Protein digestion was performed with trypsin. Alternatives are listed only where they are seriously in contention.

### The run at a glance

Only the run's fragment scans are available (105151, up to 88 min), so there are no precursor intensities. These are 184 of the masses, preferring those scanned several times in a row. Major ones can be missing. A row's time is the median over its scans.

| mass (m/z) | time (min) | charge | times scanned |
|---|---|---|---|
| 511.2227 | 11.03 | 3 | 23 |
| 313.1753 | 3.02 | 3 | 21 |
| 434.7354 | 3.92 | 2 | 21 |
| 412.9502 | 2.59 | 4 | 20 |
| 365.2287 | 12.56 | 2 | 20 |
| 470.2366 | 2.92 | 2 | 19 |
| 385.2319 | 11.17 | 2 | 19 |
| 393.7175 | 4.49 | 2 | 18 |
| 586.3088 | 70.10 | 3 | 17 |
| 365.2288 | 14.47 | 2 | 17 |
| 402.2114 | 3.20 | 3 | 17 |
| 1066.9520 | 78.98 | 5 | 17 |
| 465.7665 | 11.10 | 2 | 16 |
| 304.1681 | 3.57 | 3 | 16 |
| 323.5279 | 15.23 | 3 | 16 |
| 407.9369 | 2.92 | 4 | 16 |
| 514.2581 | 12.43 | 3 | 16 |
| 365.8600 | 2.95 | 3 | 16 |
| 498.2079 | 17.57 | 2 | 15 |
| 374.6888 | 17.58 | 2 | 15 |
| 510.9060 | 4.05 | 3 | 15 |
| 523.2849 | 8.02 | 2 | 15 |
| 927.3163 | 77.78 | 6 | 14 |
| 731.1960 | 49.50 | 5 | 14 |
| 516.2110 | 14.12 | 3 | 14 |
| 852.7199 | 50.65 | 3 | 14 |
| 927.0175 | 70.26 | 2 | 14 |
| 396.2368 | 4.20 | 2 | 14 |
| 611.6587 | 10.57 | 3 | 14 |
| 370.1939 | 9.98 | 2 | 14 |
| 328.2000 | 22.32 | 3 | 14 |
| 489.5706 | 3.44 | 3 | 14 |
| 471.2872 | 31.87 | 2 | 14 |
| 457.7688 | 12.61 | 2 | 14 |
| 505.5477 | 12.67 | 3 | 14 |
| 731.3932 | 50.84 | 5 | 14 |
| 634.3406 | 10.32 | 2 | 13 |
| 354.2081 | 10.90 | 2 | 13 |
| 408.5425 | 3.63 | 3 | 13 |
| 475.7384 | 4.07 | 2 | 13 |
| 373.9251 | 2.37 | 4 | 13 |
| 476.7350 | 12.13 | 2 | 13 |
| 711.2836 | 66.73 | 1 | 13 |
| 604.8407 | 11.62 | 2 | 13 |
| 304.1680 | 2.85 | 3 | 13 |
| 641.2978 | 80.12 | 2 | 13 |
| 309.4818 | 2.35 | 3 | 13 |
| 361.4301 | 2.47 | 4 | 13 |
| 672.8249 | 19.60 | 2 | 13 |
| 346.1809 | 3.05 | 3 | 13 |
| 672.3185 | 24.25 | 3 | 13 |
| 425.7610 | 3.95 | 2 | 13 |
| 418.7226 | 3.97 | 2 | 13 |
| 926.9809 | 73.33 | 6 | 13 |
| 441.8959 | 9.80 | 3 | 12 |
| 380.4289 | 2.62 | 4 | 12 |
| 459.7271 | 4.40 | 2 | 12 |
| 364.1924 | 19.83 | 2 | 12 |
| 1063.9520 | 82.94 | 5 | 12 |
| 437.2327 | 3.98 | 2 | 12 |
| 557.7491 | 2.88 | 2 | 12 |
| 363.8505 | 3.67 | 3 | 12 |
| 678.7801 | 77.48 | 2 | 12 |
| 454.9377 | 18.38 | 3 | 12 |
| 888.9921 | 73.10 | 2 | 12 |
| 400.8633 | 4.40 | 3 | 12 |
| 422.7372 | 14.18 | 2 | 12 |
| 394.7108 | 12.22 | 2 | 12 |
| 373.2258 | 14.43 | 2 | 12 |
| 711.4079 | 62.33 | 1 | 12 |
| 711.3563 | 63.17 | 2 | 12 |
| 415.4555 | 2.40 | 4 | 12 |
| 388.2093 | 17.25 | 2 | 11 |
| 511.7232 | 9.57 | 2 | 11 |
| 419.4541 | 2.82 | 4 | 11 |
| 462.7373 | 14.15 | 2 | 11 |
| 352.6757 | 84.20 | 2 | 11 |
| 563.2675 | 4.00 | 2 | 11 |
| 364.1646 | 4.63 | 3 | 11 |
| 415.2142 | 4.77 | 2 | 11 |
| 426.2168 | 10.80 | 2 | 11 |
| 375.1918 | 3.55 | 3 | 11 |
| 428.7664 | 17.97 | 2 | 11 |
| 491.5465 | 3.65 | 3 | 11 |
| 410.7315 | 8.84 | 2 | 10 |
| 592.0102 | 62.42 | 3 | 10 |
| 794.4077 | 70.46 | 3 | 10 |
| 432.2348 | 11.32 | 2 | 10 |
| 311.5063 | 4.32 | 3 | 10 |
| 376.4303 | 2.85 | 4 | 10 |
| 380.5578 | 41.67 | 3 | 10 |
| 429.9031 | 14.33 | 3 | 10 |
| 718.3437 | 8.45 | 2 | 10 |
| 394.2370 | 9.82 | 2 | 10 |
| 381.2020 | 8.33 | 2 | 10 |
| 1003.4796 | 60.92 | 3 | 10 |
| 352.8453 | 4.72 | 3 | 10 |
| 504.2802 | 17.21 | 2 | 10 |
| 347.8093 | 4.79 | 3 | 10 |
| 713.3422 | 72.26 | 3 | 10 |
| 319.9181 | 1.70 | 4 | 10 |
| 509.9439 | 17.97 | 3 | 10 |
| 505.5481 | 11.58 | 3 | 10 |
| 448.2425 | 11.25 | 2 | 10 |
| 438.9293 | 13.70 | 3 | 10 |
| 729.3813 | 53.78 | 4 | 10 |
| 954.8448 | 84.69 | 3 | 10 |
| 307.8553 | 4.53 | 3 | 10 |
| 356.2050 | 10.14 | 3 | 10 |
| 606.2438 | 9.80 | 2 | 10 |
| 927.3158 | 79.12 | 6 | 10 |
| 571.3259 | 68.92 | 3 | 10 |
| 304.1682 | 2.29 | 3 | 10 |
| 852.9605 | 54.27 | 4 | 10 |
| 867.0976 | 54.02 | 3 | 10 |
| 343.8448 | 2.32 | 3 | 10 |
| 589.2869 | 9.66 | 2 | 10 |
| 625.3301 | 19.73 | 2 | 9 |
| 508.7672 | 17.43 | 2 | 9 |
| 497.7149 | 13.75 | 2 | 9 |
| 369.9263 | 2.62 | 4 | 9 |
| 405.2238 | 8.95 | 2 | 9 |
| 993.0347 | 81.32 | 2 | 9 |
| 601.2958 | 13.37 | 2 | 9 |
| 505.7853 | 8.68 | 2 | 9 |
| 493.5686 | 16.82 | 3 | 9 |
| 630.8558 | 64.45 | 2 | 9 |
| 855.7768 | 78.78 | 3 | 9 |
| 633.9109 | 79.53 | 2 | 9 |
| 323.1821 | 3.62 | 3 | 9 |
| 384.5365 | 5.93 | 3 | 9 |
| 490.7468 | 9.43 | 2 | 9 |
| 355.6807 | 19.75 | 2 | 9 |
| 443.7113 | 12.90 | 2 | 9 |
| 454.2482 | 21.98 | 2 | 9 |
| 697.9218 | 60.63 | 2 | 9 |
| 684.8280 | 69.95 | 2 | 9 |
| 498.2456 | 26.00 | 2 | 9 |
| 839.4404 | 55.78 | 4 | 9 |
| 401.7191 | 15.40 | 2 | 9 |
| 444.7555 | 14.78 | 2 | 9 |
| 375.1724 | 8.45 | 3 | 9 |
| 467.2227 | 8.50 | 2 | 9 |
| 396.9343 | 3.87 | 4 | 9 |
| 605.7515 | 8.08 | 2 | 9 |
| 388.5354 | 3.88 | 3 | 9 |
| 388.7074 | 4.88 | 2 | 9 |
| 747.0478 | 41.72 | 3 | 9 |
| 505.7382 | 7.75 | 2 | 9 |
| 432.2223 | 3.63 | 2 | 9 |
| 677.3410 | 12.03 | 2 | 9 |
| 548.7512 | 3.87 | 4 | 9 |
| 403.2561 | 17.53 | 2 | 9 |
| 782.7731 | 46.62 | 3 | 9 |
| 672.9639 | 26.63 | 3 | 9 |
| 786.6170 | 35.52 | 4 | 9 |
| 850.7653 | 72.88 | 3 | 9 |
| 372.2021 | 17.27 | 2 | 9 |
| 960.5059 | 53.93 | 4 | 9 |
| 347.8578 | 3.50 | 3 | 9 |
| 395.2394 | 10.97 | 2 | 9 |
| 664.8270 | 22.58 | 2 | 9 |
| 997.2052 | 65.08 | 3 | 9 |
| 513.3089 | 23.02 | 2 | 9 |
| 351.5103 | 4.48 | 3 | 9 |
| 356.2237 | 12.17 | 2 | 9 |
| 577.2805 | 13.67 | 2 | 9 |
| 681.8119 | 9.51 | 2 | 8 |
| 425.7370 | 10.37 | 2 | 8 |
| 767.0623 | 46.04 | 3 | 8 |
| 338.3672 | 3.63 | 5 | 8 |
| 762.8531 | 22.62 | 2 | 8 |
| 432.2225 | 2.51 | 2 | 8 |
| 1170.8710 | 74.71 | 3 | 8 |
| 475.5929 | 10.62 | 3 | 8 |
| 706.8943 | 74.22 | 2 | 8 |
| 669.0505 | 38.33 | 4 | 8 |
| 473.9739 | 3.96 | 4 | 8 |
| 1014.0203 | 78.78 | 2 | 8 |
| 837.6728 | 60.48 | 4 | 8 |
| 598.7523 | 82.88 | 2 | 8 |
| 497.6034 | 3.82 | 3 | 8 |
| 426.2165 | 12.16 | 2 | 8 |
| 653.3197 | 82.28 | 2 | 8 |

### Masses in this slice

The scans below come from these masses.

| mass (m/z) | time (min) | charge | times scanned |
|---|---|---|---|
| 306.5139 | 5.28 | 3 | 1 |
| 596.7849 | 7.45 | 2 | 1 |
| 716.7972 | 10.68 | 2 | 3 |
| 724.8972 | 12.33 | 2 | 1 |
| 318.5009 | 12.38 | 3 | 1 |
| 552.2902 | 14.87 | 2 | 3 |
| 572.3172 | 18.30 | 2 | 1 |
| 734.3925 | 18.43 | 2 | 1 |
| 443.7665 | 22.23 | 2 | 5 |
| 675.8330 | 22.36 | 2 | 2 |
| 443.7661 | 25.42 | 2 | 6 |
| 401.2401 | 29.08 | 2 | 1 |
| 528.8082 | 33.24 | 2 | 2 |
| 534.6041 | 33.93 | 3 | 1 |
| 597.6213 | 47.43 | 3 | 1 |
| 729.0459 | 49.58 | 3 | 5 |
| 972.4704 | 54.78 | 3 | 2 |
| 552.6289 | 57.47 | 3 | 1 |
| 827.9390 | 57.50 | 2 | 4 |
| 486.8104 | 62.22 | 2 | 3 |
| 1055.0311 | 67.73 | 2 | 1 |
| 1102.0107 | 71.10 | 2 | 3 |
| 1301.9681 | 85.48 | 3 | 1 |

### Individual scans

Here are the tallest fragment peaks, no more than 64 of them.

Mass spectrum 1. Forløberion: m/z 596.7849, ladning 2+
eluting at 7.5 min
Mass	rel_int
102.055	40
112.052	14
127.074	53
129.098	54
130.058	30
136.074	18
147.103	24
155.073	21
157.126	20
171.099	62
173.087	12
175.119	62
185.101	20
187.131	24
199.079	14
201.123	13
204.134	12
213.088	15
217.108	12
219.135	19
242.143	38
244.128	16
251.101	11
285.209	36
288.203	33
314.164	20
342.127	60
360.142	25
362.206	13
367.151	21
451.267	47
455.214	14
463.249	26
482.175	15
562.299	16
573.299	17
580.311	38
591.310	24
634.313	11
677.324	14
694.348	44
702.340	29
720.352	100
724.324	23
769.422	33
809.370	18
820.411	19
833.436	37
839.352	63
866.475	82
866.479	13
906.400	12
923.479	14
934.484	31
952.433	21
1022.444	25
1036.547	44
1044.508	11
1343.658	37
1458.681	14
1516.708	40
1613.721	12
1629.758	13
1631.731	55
Peak annotations:
m/z 362.21: y3
m/z 463.25: y4
m/z 591.31: y5
m/z 720.35: y6
m/z 833.44: y7
m/z 934.48: y8
m/z 360.14: b3
m/z 573.30: y5-H2O
m/z 702.34: y6-H2O
m/z 342.13: b3-H2O
m/z 455.21: b4-H2O
m/z 102.06: a1
Interpretation: [Acetyl]-SETIEQTNTK - 90%

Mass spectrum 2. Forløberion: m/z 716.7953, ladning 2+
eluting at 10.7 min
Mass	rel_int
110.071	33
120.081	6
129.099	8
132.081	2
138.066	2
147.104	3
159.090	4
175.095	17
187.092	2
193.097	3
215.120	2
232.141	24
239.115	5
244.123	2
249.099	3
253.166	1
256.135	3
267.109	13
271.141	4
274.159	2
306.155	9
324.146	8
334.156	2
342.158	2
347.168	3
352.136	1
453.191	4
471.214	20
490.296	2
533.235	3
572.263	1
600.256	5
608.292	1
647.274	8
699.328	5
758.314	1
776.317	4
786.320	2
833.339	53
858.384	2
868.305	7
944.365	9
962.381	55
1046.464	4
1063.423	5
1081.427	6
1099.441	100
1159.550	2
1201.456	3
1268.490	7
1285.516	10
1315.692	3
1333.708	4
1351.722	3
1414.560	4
Peak annotations:
m/z 232.14: y2
m/z 347.17: y3
m/z 533.24: y5
m/z 647.27: y6
m/z 776.32: y7
m/z 833.34: y8
m/z 962.38: y9
m/z 1099.44: y10
m/z 1285.52: y11
m/z 334.16: b2
m/z 471.21: b3
m/z 600.26: b4
m/z 786.32: b6
m/z 1201.46: b10
m/z 758.31: y7-H2O
m/z 944.37: y9-H2O
m/z 1081.43: y10-H2O
m/z 1268.49: y11-NH3
m/z 572.26: a4
m/z 239.12: int HE-CO
m/z 249.10: int HE-H2O
m/z 267.11: int HE
m/z 324.15: int WH
m/z 453.19: int WHE
m/z 110.07: imm H
m/z 120.08: imm F
m/z 159.09: imm W
Interpretation: FWHEGENGEDGR - 99%

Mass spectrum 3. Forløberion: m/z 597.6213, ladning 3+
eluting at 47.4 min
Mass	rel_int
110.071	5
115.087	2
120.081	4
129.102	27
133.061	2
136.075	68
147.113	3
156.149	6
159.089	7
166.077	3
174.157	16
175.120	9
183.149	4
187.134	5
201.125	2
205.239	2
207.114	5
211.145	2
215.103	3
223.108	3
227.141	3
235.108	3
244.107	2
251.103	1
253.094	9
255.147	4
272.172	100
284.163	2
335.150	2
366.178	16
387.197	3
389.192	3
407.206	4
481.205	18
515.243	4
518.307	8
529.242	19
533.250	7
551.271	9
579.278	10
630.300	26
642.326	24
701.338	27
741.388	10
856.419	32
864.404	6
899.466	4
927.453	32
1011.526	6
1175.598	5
Peak annotations:
m/z 175.12: y1
m/z 272.17: y2
m/z 387.20: y3
m/z 630.30: y5
m/z 701.34: y6
m/z 864.40: y7
m/z 253.09: b2
m/z 366.18: b3
m/z 529.24: b4
m/z 642.33: b5
m/z 741.39: b6
m/z 856.42: b7
m/z 927.45: b8
m/z 255.15: y2-NH3
m/z 899.47: a8
m/z 207.11: int AY-CO
m/z 215.10: int VD
m/z 235.11: int AY
m/z 244.11: int GW
m/z 110.07: imm H
m/z 136.08: imm Y
m/z 159.09: imm W
Interpretation: DHIYIVDAYAGWDPR - 99%

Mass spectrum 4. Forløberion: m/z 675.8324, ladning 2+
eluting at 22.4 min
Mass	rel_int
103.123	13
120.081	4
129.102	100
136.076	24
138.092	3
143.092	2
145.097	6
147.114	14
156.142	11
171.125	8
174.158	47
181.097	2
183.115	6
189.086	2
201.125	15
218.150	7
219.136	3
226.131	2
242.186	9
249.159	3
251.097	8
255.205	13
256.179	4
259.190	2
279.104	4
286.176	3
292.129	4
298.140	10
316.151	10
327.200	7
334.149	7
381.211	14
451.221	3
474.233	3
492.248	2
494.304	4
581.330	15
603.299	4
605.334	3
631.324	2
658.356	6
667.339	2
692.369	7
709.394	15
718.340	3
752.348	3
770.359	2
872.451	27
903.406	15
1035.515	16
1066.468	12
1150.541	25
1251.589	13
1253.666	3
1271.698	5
Peak annotations:
m/z 147.11: y1
m/z 218.15: y2
m/z 381.21: y3
m/z 581.33: y5
m/z 709.39: y6
m/z 872.45: y7
m/z 1035.52: y8
m/z 1150.54: y9
m/z 1251.59: y10
m/z 201.13: b2
m/z 316.15: b3
m/z 129.10: y1-H2O
m/z 183.12: b2-H2O
m/z 298.14: b3-H2O
m/z 492.25: int YQSI
m/z 136.08: imm Y
Interpretation: VTDYYQSIYAK - 99%

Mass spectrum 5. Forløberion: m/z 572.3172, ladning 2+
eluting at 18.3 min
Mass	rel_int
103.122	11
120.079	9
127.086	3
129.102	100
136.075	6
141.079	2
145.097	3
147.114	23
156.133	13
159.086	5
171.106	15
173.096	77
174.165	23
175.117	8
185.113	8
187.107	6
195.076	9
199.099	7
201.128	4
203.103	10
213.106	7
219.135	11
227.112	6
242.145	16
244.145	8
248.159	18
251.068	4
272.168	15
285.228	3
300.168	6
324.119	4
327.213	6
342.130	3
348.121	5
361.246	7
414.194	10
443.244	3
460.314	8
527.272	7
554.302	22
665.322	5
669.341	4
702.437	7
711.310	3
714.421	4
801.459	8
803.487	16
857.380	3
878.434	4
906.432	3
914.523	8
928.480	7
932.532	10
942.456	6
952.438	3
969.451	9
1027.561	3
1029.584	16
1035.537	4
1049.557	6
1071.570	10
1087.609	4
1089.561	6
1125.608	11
Peak annotations:
m/z 147.11: y1
m/z 248.16: y2
m/z 361.25: y3
m/z 460.31: y4
m/z 702.44: y6
m/z 803.49: y7
m/z 932.53: y8
m/z 1029.58: y9
m/z 129.10: y1-H2O
m/z 914.52: y8-H2O
m/z 195.08: b2-NH3
m/z 324.12: b3-NH3
Interpretation: NPETEIVITK - 99%

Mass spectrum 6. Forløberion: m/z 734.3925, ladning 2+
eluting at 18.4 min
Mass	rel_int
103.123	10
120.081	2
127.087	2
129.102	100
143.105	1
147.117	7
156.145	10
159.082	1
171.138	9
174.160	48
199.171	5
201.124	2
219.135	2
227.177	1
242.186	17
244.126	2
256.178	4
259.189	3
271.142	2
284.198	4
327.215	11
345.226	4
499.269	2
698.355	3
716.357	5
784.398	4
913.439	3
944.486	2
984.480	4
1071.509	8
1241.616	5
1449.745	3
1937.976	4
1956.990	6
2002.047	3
Peak annotations:
m/z 499.27: y4
m/z 784.40: y7
m/z 913.44: y8
m/z 984.48: y9
m/z 1071.51: y10
m/z 1241.62: y12
m/z 227.18: b2
m/z 284.20: b3
m/z 129.10: y1-H2O
Interpretation: LIGLSAEGVESHQK - 90%

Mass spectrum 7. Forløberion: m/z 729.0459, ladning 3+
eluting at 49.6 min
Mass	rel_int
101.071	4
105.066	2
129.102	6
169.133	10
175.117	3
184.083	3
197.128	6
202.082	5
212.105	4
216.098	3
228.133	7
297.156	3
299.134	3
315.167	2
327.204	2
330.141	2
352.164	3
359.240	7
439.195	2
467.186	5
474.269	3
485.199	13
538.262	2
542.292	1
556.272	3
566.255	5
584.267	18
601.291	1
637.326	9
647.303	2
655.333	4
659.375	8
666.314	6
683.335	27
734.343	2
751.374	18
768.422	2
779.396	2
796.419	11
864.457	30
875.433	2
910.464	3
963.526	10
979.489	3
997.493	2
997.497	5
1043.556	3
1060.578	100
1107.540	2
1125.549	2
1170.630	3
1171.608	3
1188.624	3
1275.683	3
Peak annotations:
m/z 175.12: y1
m/z 359.24: y3
m/z 474.27: y4
m/z 637.33: y5
m/z 751.37: y6
m/z 864.46: y7
m/z 963.53: y8
m/z 1060.58: y9
m/z 212.11: b2
m/z 299.13: b3
m/z 485.20: b5
m/z 584.27: b6
m/z 683.34: b7
m/z 796.42: b8
m/z 910.46: b9
m/z 997.49: b10
m/z 1125.55: b11
m/z 734.34: y6-NH3
m/z 1043.56: y9-NH3
m/z 1170.63: y10-H2O
m/z 1171.61: y10-NH3
m/z 352.16: b4-H2O
m/z 467.19: b5-H2O
m/z 566.26: b6-H2O
m/z 666.31: b7-NH3
m/z 779.40: b8-NH3
m/z 979.49: b10-H2O
m/z 1107.54: b11-H2O
m/z 556.27: a6
m/z 768.42: a8
m/z 169.13: int PV-CO
m/z 197.13: int PV
m/z 202.08: int NS
m/z 216.10: int SQ
m/z 228.13: int LN
m/z 297.16: int LNS-H2O
m/z 315.17: int LNS
m/z 327.20: int VLN
m/z 330.14: int NSQ
m/z 101.07: imm Q
Interpretation: PNSADVVLNSQPVLNYDALR - 99%

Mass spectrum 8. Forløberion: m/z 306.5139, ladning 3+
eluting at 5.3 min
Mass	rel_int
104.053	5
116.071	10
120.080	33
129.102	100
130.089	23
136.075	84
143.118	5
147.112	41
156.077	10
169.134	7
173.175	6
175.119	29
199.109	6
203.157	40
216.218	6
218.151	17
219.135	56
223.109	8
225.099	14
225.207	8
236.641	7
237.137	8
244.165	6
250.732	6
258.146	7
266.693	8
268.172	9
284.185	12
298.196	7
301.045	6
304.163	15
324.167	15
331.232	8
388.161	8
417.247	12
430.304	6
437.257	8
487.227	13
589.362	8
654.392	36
Peak annotations:
m/z 147.11: y1
m/z 218.15: y2
m/z 331.23: y3
m/z 430.30: y4
m/z 284.19: y5²⁺
m/z 654.39: y6
m/z 487.23: b4
m/z 129.10: y1-H2O
m/z 130.09: y1-NH3
m/z 324.17: int SHV
m/z 388.16: int YSH
m/z 136.08: imm Y
Interpretation: VYSHVIAK selected as M+1 - 99%

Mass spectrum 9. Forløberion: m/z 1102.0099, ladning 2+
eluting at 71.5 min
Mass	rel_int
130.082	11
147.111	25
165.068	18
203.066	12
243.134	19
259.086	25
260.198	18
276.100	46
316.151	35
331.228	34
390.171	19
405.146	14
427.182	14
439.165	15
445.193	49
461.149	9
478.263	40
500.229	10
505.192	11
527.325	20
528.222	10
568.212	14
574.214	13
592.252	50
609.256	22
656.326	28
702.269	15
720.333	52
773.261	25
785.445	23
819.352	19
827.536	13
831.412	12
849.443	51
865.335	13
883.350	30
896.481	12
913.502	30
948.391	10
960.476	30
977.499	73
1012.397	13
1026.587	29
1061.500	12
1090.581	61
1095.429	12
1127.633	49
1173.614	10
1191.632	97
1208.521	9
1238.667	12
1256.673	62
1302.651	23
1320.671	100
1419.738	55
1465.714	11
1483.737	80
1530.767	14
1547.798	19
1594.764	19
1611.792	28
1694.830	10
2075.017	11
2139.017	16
Peak annotations:
m/z 147.11: y1
m/z 260.20: y2
m/z 849.44: y7
m/z 977.50: y8
m/z 1090.58: y9
m/z 1191.63: y10
m/z 1320.67: y11
m/z 1483.74: y12
m/z 1611.79: y13
m/z 203.07: b2
m/z 316.15: b3
m/z 445.19: b4
m/z 883.35: b7
m/z 1012.40: b8
m/z 785.45: y7-CH4SO
m/z 913.50: y8-CH4SO
m/z 960.48: y8-NH3
m/z 1026.59: y9-CH4SO
m/z 1127.63: y10-CH4SO
m/z 1173.61: y10-H2O
m/z 1256.67: y11-CH4SO
m/z 1302.65: y11-H2O
m/z 1419.74: y12-CH4SO
m/z 1465.71: y12-H2O
m/z 1547.80: y13-CH4SO
m/z 1594.76: y13-NH3
m/z 1694.83: y14-CH4SO
m/z 427.18: b4-H2O
m/z 574.21: b5-H2O
m/z 819.35: b7-CH4SO
m/z 865.34: b7-H2O
m/z 948.39: b8-CH4SO
m/z 1095.43: b9-H2O
m/z 1208.52: b10-H2O
m/z 243.13: int LE
m/z 276.10: int M[Oxidation]Q
m/z 390.17: int LEM[Oxidation]
m/z 405.15: int EM[Oxidation]Q
m/z 439.17: int M[Oxidation]QY
m/z 568.21: int EM[Oxidation]QY
Interpretation: SDLEM[Oxidation]QYETLQEELM[Oxidation]ALK - 99%

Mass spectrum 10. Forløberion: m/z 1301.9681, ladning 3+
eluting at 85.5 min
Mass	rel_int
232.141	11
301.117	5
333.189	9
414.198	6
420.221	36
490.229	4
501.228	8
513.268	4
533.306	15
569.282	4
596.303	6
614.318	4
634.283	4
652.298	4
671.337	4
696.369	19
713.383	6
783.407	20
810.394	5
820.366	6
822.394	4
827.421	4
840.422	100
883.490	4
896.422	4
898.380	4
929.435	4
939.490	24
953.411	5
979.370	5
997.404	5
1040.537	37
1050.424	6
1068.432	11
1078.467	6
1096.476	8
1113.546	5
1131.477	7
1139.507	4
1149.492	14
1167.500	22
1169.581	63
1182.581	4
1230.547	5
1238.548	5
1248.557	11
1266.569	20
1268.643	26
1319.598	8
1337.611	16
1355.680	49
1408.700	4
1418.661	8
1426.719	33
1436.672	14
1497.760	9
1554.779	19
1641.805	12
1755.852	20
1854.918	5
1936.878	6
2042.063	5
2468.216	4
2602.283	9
Peak annotations: none made
Interpretation: no peptide assigned

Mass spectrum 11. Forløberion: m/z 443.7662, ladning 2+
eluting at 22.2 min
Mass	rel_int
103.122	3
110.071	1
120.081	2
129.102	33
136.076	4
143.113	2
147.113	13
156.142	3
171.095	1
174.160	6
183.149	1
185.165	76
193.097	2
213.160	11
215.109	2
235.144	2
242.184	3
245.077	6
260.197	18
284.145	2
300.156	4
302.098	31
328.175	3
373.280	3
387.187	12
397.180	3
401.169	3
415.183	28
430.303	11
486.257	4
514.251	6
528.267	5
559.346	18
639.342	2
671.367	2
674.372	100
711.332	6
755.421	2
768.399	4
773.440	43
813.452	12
Peak annotations:
m/z 147.11: y1
m/z 260.20: y2
m/z 373.28: y3
m/z 430.30: y4
m/z 559.35: y5
m/z 674.37: y6
m/z 773.44: y7
m/z 213.16: b2
m/z 514.25: b5
m/z 129.10: y1-H2O
m/z 185.17: a2
m/z 486.26: a5
m/z 245.08: int DE
m/z 300.16: int EGL
m/z 302.10: int DEG
m/z 401.17: int VDEG
m/z 415.18: int DEGL
Interpretation: LVDEGLIK - 99%

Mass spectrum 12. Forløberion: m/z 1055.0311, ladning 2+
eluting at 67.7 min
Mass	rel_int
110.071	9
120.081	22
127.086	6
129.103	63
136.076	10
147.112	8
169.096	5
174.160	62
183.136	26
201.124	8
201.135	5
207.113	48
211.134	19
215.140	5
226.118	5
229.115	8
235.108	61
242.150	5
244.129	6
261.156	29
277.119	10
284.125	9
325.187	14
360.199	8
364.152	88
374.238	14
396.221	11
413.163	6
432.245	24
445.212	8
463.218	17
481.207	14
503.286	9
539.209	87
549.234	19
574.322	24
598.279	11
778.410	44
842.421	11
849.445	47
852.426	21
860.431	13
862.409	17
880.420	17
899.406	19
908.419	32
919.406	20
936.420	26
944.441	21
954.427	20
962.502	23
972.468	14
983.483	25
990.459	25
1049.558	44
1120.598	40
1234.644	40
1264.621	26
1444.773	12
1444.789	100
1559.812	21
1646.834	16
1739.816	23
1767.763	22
Peak annotations:
m/z 147.11: y1
m/z 261.16: y2
m/z 374.24: y3
m/z 503.29: y4
m/z 574.32: y5
m/z 778.41: y7
m/z 849.45: y8
m/z 1049.56: y10
m/z 1120.60: y11
m/z 1234.64: y12
m/z 1444.77: y14
m/z 1559.81: y15
m/z 1646.83: y16
m/z 235.11: b2
m/z 364.15: b3
m/z 463.22: b4
m/z 129.10: y1-H2O
m/z 244.13: y2-NH3
m/z 445.21: b4-H2O
m/z 207.11: a2
m/z 242.15: int LAG
m/z 325.19: int PLN
m/z 396.22: int PLNA
m/z 120.08: imm F
Interpretation: SFEVSDPLNASLAGFAEINK - 99%

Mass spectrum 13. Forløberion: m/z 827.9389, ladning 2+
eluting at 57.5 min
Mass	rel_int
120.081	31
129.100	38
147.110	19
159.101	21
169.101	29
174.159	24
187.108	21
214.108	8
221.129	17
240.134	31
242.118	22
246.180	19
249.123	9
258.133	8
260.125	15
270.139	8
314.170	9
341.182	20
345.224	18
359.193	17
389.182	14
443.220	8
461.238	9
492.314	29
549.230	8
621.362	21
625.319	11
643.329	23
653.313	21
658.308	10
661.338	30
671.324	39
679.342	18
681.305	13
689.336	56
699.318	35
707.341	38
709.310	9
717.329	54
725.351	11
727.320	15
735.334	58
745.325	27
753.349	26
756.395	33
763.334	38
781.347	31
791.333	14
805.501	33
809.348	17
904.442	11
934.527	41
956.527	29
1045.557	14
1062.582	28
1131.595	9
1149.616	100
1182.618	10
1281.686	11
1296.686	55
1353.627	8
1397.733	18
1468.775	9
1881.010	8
Peak annotations:
m/z 246.18: y2
m/z 492.31: y4
m/z 621.36: y5
m/z 934.53: y8
m/z 1062.58: y9
m/z 1149.62: y10
m/z 1296.69: y11
m/z 1397.73: y12
m/z 1468.78: y13
m/z 187.11: b2
m/z 359.19: b4
m/z 1045.56: y9-NH3
m/z 1131.60: y10-H2O
m/z 240.13: b3-H2O
m/z 341.18: b4-H2O
m/z 260.13: int SAT
m/z 314.17: int EAL
m/z 461.24: int ALEF
m/z 120.08: imm F
Interpretation: VSATFSQEALEFVVK - 99%

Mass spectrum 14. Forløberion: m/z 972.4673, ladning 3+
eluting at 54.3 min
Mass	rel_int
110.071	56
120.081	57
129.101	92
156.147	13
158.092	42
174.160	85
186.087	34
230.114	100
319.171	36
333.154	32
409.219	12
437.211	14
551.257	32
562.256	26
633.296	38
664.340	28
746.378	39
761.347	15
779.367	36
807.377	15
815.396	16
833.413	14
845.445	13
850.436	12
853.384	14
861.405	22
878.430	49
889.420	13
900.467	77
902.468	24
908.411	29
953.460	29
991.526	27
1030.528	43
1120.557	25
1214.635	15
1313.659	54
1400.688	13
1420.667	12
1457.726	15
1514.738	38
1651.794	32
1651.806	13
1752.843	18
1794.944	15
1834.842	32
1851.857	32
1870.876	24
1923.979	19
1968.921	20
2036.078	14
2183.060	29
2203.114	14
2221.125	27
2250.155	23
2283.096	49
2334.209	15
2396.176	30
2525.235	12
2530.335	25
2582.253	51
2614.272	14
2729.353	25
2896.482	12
Peak annotations:
m/z 319.17: y3
m/z 562.26: y6
m/z 633.30: y7
m/z 746.38: y8
m/z 845.45: y9
m/z 902.47: y10
m/z 1030.53: y12
m/z 1313.66: y14
m/z 1400.69: y15
m/z 1457.73: y16
m/z 1514.74: y17
m/z 1651.79: y18
m/z 1752.84: y19
m/z 1968.92: y21
m/z 2183.06: y23
m/z 186.09: b2
m/z 333.15: b3
m/z 2283.10: b23
m/z 158.09: a2
m/z 110.07: imm H
m/z 120.08: imm F
Interpretation: NAFGELTTLSETHGGSPWGAGVIAGADGSR - 99%

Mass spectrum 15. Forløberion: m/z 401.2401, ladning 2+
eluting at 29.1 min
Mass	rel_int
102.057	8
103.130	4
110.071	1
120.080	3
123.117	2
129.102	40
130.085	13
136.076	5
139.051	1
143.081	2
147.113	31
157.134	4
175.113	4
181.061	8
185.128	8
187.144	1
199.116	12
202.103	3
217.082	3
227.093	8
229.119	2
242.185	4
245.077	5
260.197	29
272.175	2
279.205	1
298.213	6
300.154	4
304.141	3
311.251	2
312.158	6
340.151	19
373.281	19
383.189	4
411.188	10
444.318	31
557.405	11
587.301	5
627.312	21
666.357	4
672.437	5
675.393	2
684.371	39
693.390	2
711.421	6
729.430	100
Peak annotations:
m/z 147.11: y1
m/z 260.20: y2
m/z 373.28: y3
m/z 444.32: y4
m/z 557.41: y5
m/z 279.21: y5²⁺
m/z 245.08: b2
m/z 129.10: y1-H2O
m/z 130.09: y1-NH3
m/z 242.19: y2-H2O
m/z 340.15: b3-H2O
m/z 411.19: b4-H2O
m/z 102.06: a1
m/z 217.08: a2
m/z 298.21: int LAL
m/z 300.15: int DLA
Interpretation: EDLALLK - 99%

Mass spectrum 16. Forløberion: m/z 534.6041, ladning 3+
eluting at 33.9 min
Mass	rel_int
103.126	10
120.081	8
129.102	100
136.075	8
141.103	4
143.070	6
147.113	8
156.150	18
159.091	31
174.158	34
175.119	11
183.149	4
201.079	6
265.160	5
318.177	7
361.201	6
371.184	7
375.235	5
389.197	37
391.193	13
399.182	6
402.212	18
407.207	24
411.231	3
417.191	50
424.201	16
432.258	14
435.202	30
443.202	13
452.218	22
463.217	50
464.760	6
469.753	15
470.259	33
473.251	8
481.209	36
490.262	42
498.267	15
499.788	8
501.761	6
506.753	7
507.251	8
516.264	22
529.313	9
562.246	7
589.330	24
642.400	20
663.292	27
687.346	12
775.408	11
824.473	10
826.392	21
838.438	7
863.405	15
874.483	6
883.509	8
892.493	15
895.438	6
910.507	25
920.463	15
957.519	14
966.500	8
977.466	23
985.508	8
Peak annotations:
m/z 175.12: y1
m/z 391.19: y3
m/z 490.26: y4
m/z 589.33: y5
m/z 775.41: y6
m/z 826.39: b7
m/z 159.09: imm W
Interpretation: KNLDPEEWVVSER selected as M+1 - 90%

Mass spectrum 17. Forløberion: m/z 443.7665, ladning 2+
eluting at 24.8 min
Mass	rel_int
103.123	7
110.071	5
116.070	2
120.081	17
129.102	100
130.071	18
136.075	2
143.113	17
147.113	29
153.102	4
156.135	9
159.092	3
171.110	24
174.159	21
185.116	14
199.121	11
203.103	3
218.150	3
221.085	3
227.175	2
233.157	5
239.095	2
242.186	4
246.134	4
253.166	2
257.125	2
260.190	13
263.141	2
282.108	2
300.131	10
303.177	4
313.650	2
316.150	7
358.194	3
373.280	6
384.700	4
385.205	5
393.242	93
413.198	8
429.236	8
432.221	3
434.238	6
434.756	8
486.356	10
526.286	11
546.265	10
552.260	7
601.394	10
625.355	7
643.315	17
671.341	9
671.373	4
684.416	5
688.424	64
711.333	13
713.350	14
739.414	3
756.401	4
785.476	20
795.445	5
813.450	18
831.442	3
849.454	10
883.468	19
Peak annotations:
m/z 147.11: y1
m/z 373.28: y3
m/z 601.39: y5
m/z 688.42: y6
m/z 785.48: y7
m/z 393.24: y7²⁺
m/z 129.10: y1-H2O
m/z 242.19: y2-H2O
m/z 171.11: a2
m/z 434.76: precursor-H2O²⁺
m/z 316.15: int SDI
m/z 429.24: int SDIL
m/z 526.29: int PSDIL
Interpretation: TPSDILLK - 99%

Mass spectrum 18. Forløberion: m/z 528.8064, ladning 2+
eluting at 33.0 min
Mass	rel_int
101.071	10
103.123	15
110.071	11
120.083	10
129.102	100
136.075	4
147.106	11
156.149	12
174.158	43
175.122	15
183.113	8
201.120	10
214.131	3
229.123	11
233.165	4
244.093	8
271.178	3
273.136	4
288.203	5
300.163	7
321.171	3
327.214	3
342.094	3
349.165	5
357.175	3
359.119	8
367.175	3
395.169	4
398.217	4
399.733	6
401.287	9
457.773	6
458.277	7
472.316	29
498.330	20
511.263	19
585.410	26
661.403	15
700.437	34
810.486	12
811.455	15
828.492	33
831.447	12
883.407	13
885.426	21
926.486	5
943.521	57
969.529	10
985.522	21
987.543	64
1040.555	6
Peak annotations:
m/z 175.12: y1
m/z 288.20: y2
m/z 401.29: y3
m/z 472.32: y4
m/z 585.41: y5
m/z 700.44: y6
m/z 828.49: y7
m/z 943.52: y8
m/z 357.18: b3
m/z 271.18: y2-NH3
m/z 810.49: y7-H2O
m/z 811.46: y7-NH3
m/z 926.49: y8-NH3
m/z 201.12: a2
m/z 359.12: int DQD
m/z 101.07: imm Q
Interpretation: IDQDIALIR - 99%

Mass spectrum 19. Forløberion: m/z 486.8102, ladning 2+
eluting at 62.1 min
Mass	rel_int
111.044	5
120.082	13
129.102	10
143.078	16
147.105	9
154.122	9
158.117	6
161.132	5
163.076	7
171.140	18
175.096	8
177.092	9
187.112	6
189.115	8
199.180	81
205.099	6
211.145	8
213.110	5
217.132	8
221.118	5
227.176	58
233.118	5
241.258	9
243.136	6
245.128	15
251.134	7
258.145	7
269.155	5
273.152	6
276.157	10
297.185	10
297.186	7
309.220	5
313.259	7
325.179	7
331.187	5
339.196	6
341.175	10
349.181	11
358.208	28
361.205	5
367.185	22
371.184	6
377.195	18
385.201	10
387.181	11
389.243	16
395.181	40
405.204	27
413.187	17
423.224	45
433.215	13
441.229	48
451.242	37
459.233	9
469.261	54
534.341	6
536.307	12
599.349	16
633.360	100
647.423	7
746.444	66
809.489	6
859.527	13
Peak annotations:
m/z 276.16: y2
m/z 389.24: y3
m/z 536.31: y4
m/z 633.36: y5
m/z 746.44: y6
m/z 859.53: y7
m/z 227.18: b2
m/z 129.10: y1-H2O
m/z 258.15: y2-H2O
m/z 199.18: a2
m/z 120.08: imm F
Interpretation: LLLPFLEK - 95%

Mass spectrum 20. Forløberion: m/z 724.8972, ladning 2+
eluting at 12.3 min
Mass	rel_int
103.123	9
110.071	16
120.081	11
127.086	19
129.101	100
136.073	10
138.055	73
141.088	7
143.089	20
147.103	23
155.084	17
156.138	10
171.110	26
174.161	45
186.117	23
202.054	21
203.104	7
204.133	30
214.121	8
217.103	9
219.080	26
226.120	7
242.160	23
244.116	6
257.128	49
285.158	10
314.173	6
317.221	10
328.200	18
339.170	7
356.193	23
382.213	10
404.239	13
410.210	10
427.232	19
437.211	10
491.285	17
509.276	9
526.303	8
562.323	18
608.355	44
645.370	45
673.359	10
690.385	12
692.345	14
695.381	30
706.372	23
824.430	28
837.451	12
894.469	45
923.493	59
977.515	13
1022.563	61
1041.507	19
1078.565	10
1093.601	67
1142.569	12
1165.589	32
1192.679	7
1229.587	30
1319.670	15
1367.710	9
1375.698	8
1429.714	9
Peak annotations:
m/z 204.13: y2
m/z 317.22: y3
m/z 608.36: y6
m/z 695.38: y7
m/z 824.43: y8
m/z 923.49: y9
m/z 1022.56: y10
m/z 1093.60: y11
m/z 1192.68: y12
m/z 257.13: b3
m/z 356.19: b4
m/z 427.23: b5
m/z 526.30: b6
m/z 339.17: b4-NH3
m/z 410.21: b5-NH3
m/z 509.28: b6-NH3
m/z 977.52: b11-H2O
m/z 328.20: a4
m/z 285.16: int ANV
m/z 110.07: imm H
Interpretation: AANVAVVESPGHLGK - 99%

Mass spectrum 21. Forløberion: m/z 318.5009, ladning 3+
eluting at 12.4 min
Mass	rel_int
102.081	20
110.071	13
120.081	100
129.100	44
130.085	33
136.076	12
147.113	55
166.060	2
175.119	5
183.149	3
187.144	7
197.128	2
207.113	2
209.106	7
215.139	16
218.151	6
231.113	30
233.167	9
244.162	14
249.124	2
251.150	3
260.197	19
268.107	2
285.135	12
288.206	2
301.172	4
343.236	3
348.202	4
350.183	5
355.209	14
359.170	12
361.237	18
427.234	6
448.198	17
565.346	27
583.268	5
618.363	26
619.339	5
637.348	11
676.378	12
Peak annotations:
m/z 147.11: y1
m/z 244.16: y2
m/z 343.24: y3
m/z 285.14: b2
m/z 448.20: b3
m/z 130.09: y1-NH3
m/z 197.13: int VP
m/z 110.07: imm H
m/z 120.08: imm F
m/z 136.08: imm Y
Interpretation: FHYYVPK - 95%

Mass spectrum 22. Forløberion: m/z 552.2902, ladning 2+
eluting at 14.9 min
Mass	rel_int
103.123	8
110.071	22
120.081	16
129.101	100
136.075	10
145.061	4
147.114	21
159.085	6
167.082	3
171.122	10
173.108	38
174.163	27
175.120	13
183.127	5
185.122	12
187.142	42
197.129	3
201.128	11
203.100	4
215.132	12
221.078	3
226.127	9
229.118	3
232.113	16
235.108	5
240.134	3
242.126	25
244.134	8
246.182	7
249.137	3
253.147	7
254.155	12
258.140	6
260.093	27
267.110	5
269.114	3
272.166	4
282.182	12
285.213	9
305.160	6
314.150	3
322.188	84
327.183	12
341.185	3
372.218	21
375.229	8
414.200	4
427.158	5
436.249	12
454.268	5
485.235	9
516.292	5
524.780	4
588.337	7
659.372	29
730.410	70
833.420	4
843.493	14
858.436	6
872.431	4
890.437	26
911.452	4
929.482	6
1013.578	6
Peak annotations:
m/z 147.11: y1
m/z 246.18: y2
m/z 375.23: y3
m/z 588.34: y5
m/z 659.37: y6
m/z 730.41: y7
m/z 843.49: y8
m/z 260.09: b3
m/z 145.06: a2
m/z 414.20: int ANVE
Interpretation: DGSIAANVEVK selected as M+1 - 99%

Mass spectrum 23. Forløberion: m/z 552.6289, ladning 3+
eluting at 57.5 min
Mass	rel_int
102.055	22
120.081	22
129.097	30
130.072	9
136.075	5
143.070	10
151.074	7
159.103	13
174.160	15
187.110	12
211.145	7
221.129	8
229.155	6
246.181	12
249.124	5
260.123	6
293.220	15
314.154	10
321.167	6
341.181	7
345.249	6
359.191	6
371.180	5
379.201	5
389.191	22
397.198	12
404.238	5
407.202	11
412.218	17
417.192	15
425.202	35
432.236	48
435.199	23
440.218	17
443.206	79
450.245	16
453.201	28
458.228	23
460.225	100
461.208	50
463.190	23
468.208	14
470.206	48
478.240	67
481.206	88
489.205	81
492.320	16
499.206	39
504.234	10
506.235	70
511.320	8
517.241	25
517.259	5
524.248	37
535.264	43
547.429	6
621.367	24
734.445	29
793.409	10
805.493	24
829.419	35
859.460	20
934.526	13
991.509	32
Peak annotations:
m/z 246.18: y2
m/z 345.25: y3
m/z 492.32: y4
m/z 621.37: y5
m/z 734.45: y6
m/z 805.49: y7
m/z 934.53: y8
m/z 187.11: b2
m/z 359.19: b4
m/z 229.16: y2-NH3
m/z 341.18: b4-H2O
m/z 102.06: imm E
m/z 120.08: imm F
Interpretation: VSATFSQEALEFVVK selected as M+1 - 90%

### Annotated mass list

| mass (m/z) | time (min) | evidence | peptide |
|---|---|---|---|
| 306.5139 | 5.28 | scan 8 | VYSHVIAK selected as M+1 |
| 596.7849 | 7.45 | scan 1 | [Acetyl]-SETIEQTNTK |
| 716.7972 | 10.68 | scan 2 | FWHEGENGEDGR |
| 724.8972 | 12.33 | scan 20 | AANVAVVESPGHLGK |
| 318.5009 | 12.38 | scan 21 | FHYYVPK |
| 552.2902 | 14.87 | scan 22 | DGSIAANVEVK selected as M+1 |
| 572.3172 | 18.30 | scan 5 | NPETEIVITK |
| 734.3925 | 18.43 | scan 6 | LIGLSAEGVESHQK |
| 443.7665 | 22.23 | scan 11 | LVDEGLIK |
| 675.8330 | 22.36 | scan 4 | VTDYYQSIYAK |
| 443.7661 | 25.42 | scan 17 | TPSDILLK |
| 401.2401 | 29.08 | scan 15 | EDLALLK |
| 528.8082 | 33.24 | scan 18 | IDQDIALIR |
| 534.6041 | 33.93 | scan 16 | KNLDPEEWVVSER selected as M+1 |
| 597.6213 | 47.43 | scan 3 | DHIYIVDAYAGWDPR |
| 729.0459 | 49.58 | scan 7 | PNSADVVLNSQPVLNYDALR |
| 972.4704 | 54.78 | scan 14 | NAFGELTTLSETHGGSPWGAGVIAGADGSR |
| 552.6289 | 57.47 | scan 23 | VSATFSQEALEFVVK selected as M+1 |
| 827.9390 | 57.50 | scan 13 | VSATFSQEALEFVVK |
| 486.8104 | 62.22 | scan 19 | LLLPFLEK |
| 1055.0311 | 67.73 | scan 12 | SFEVSDPLNASLAGFAEINK |
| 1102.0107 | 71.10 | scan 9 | SDLEM[Oxidation]QYETLQEELM[Oxidation]ALK |
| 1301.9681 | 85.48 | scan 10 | unknown |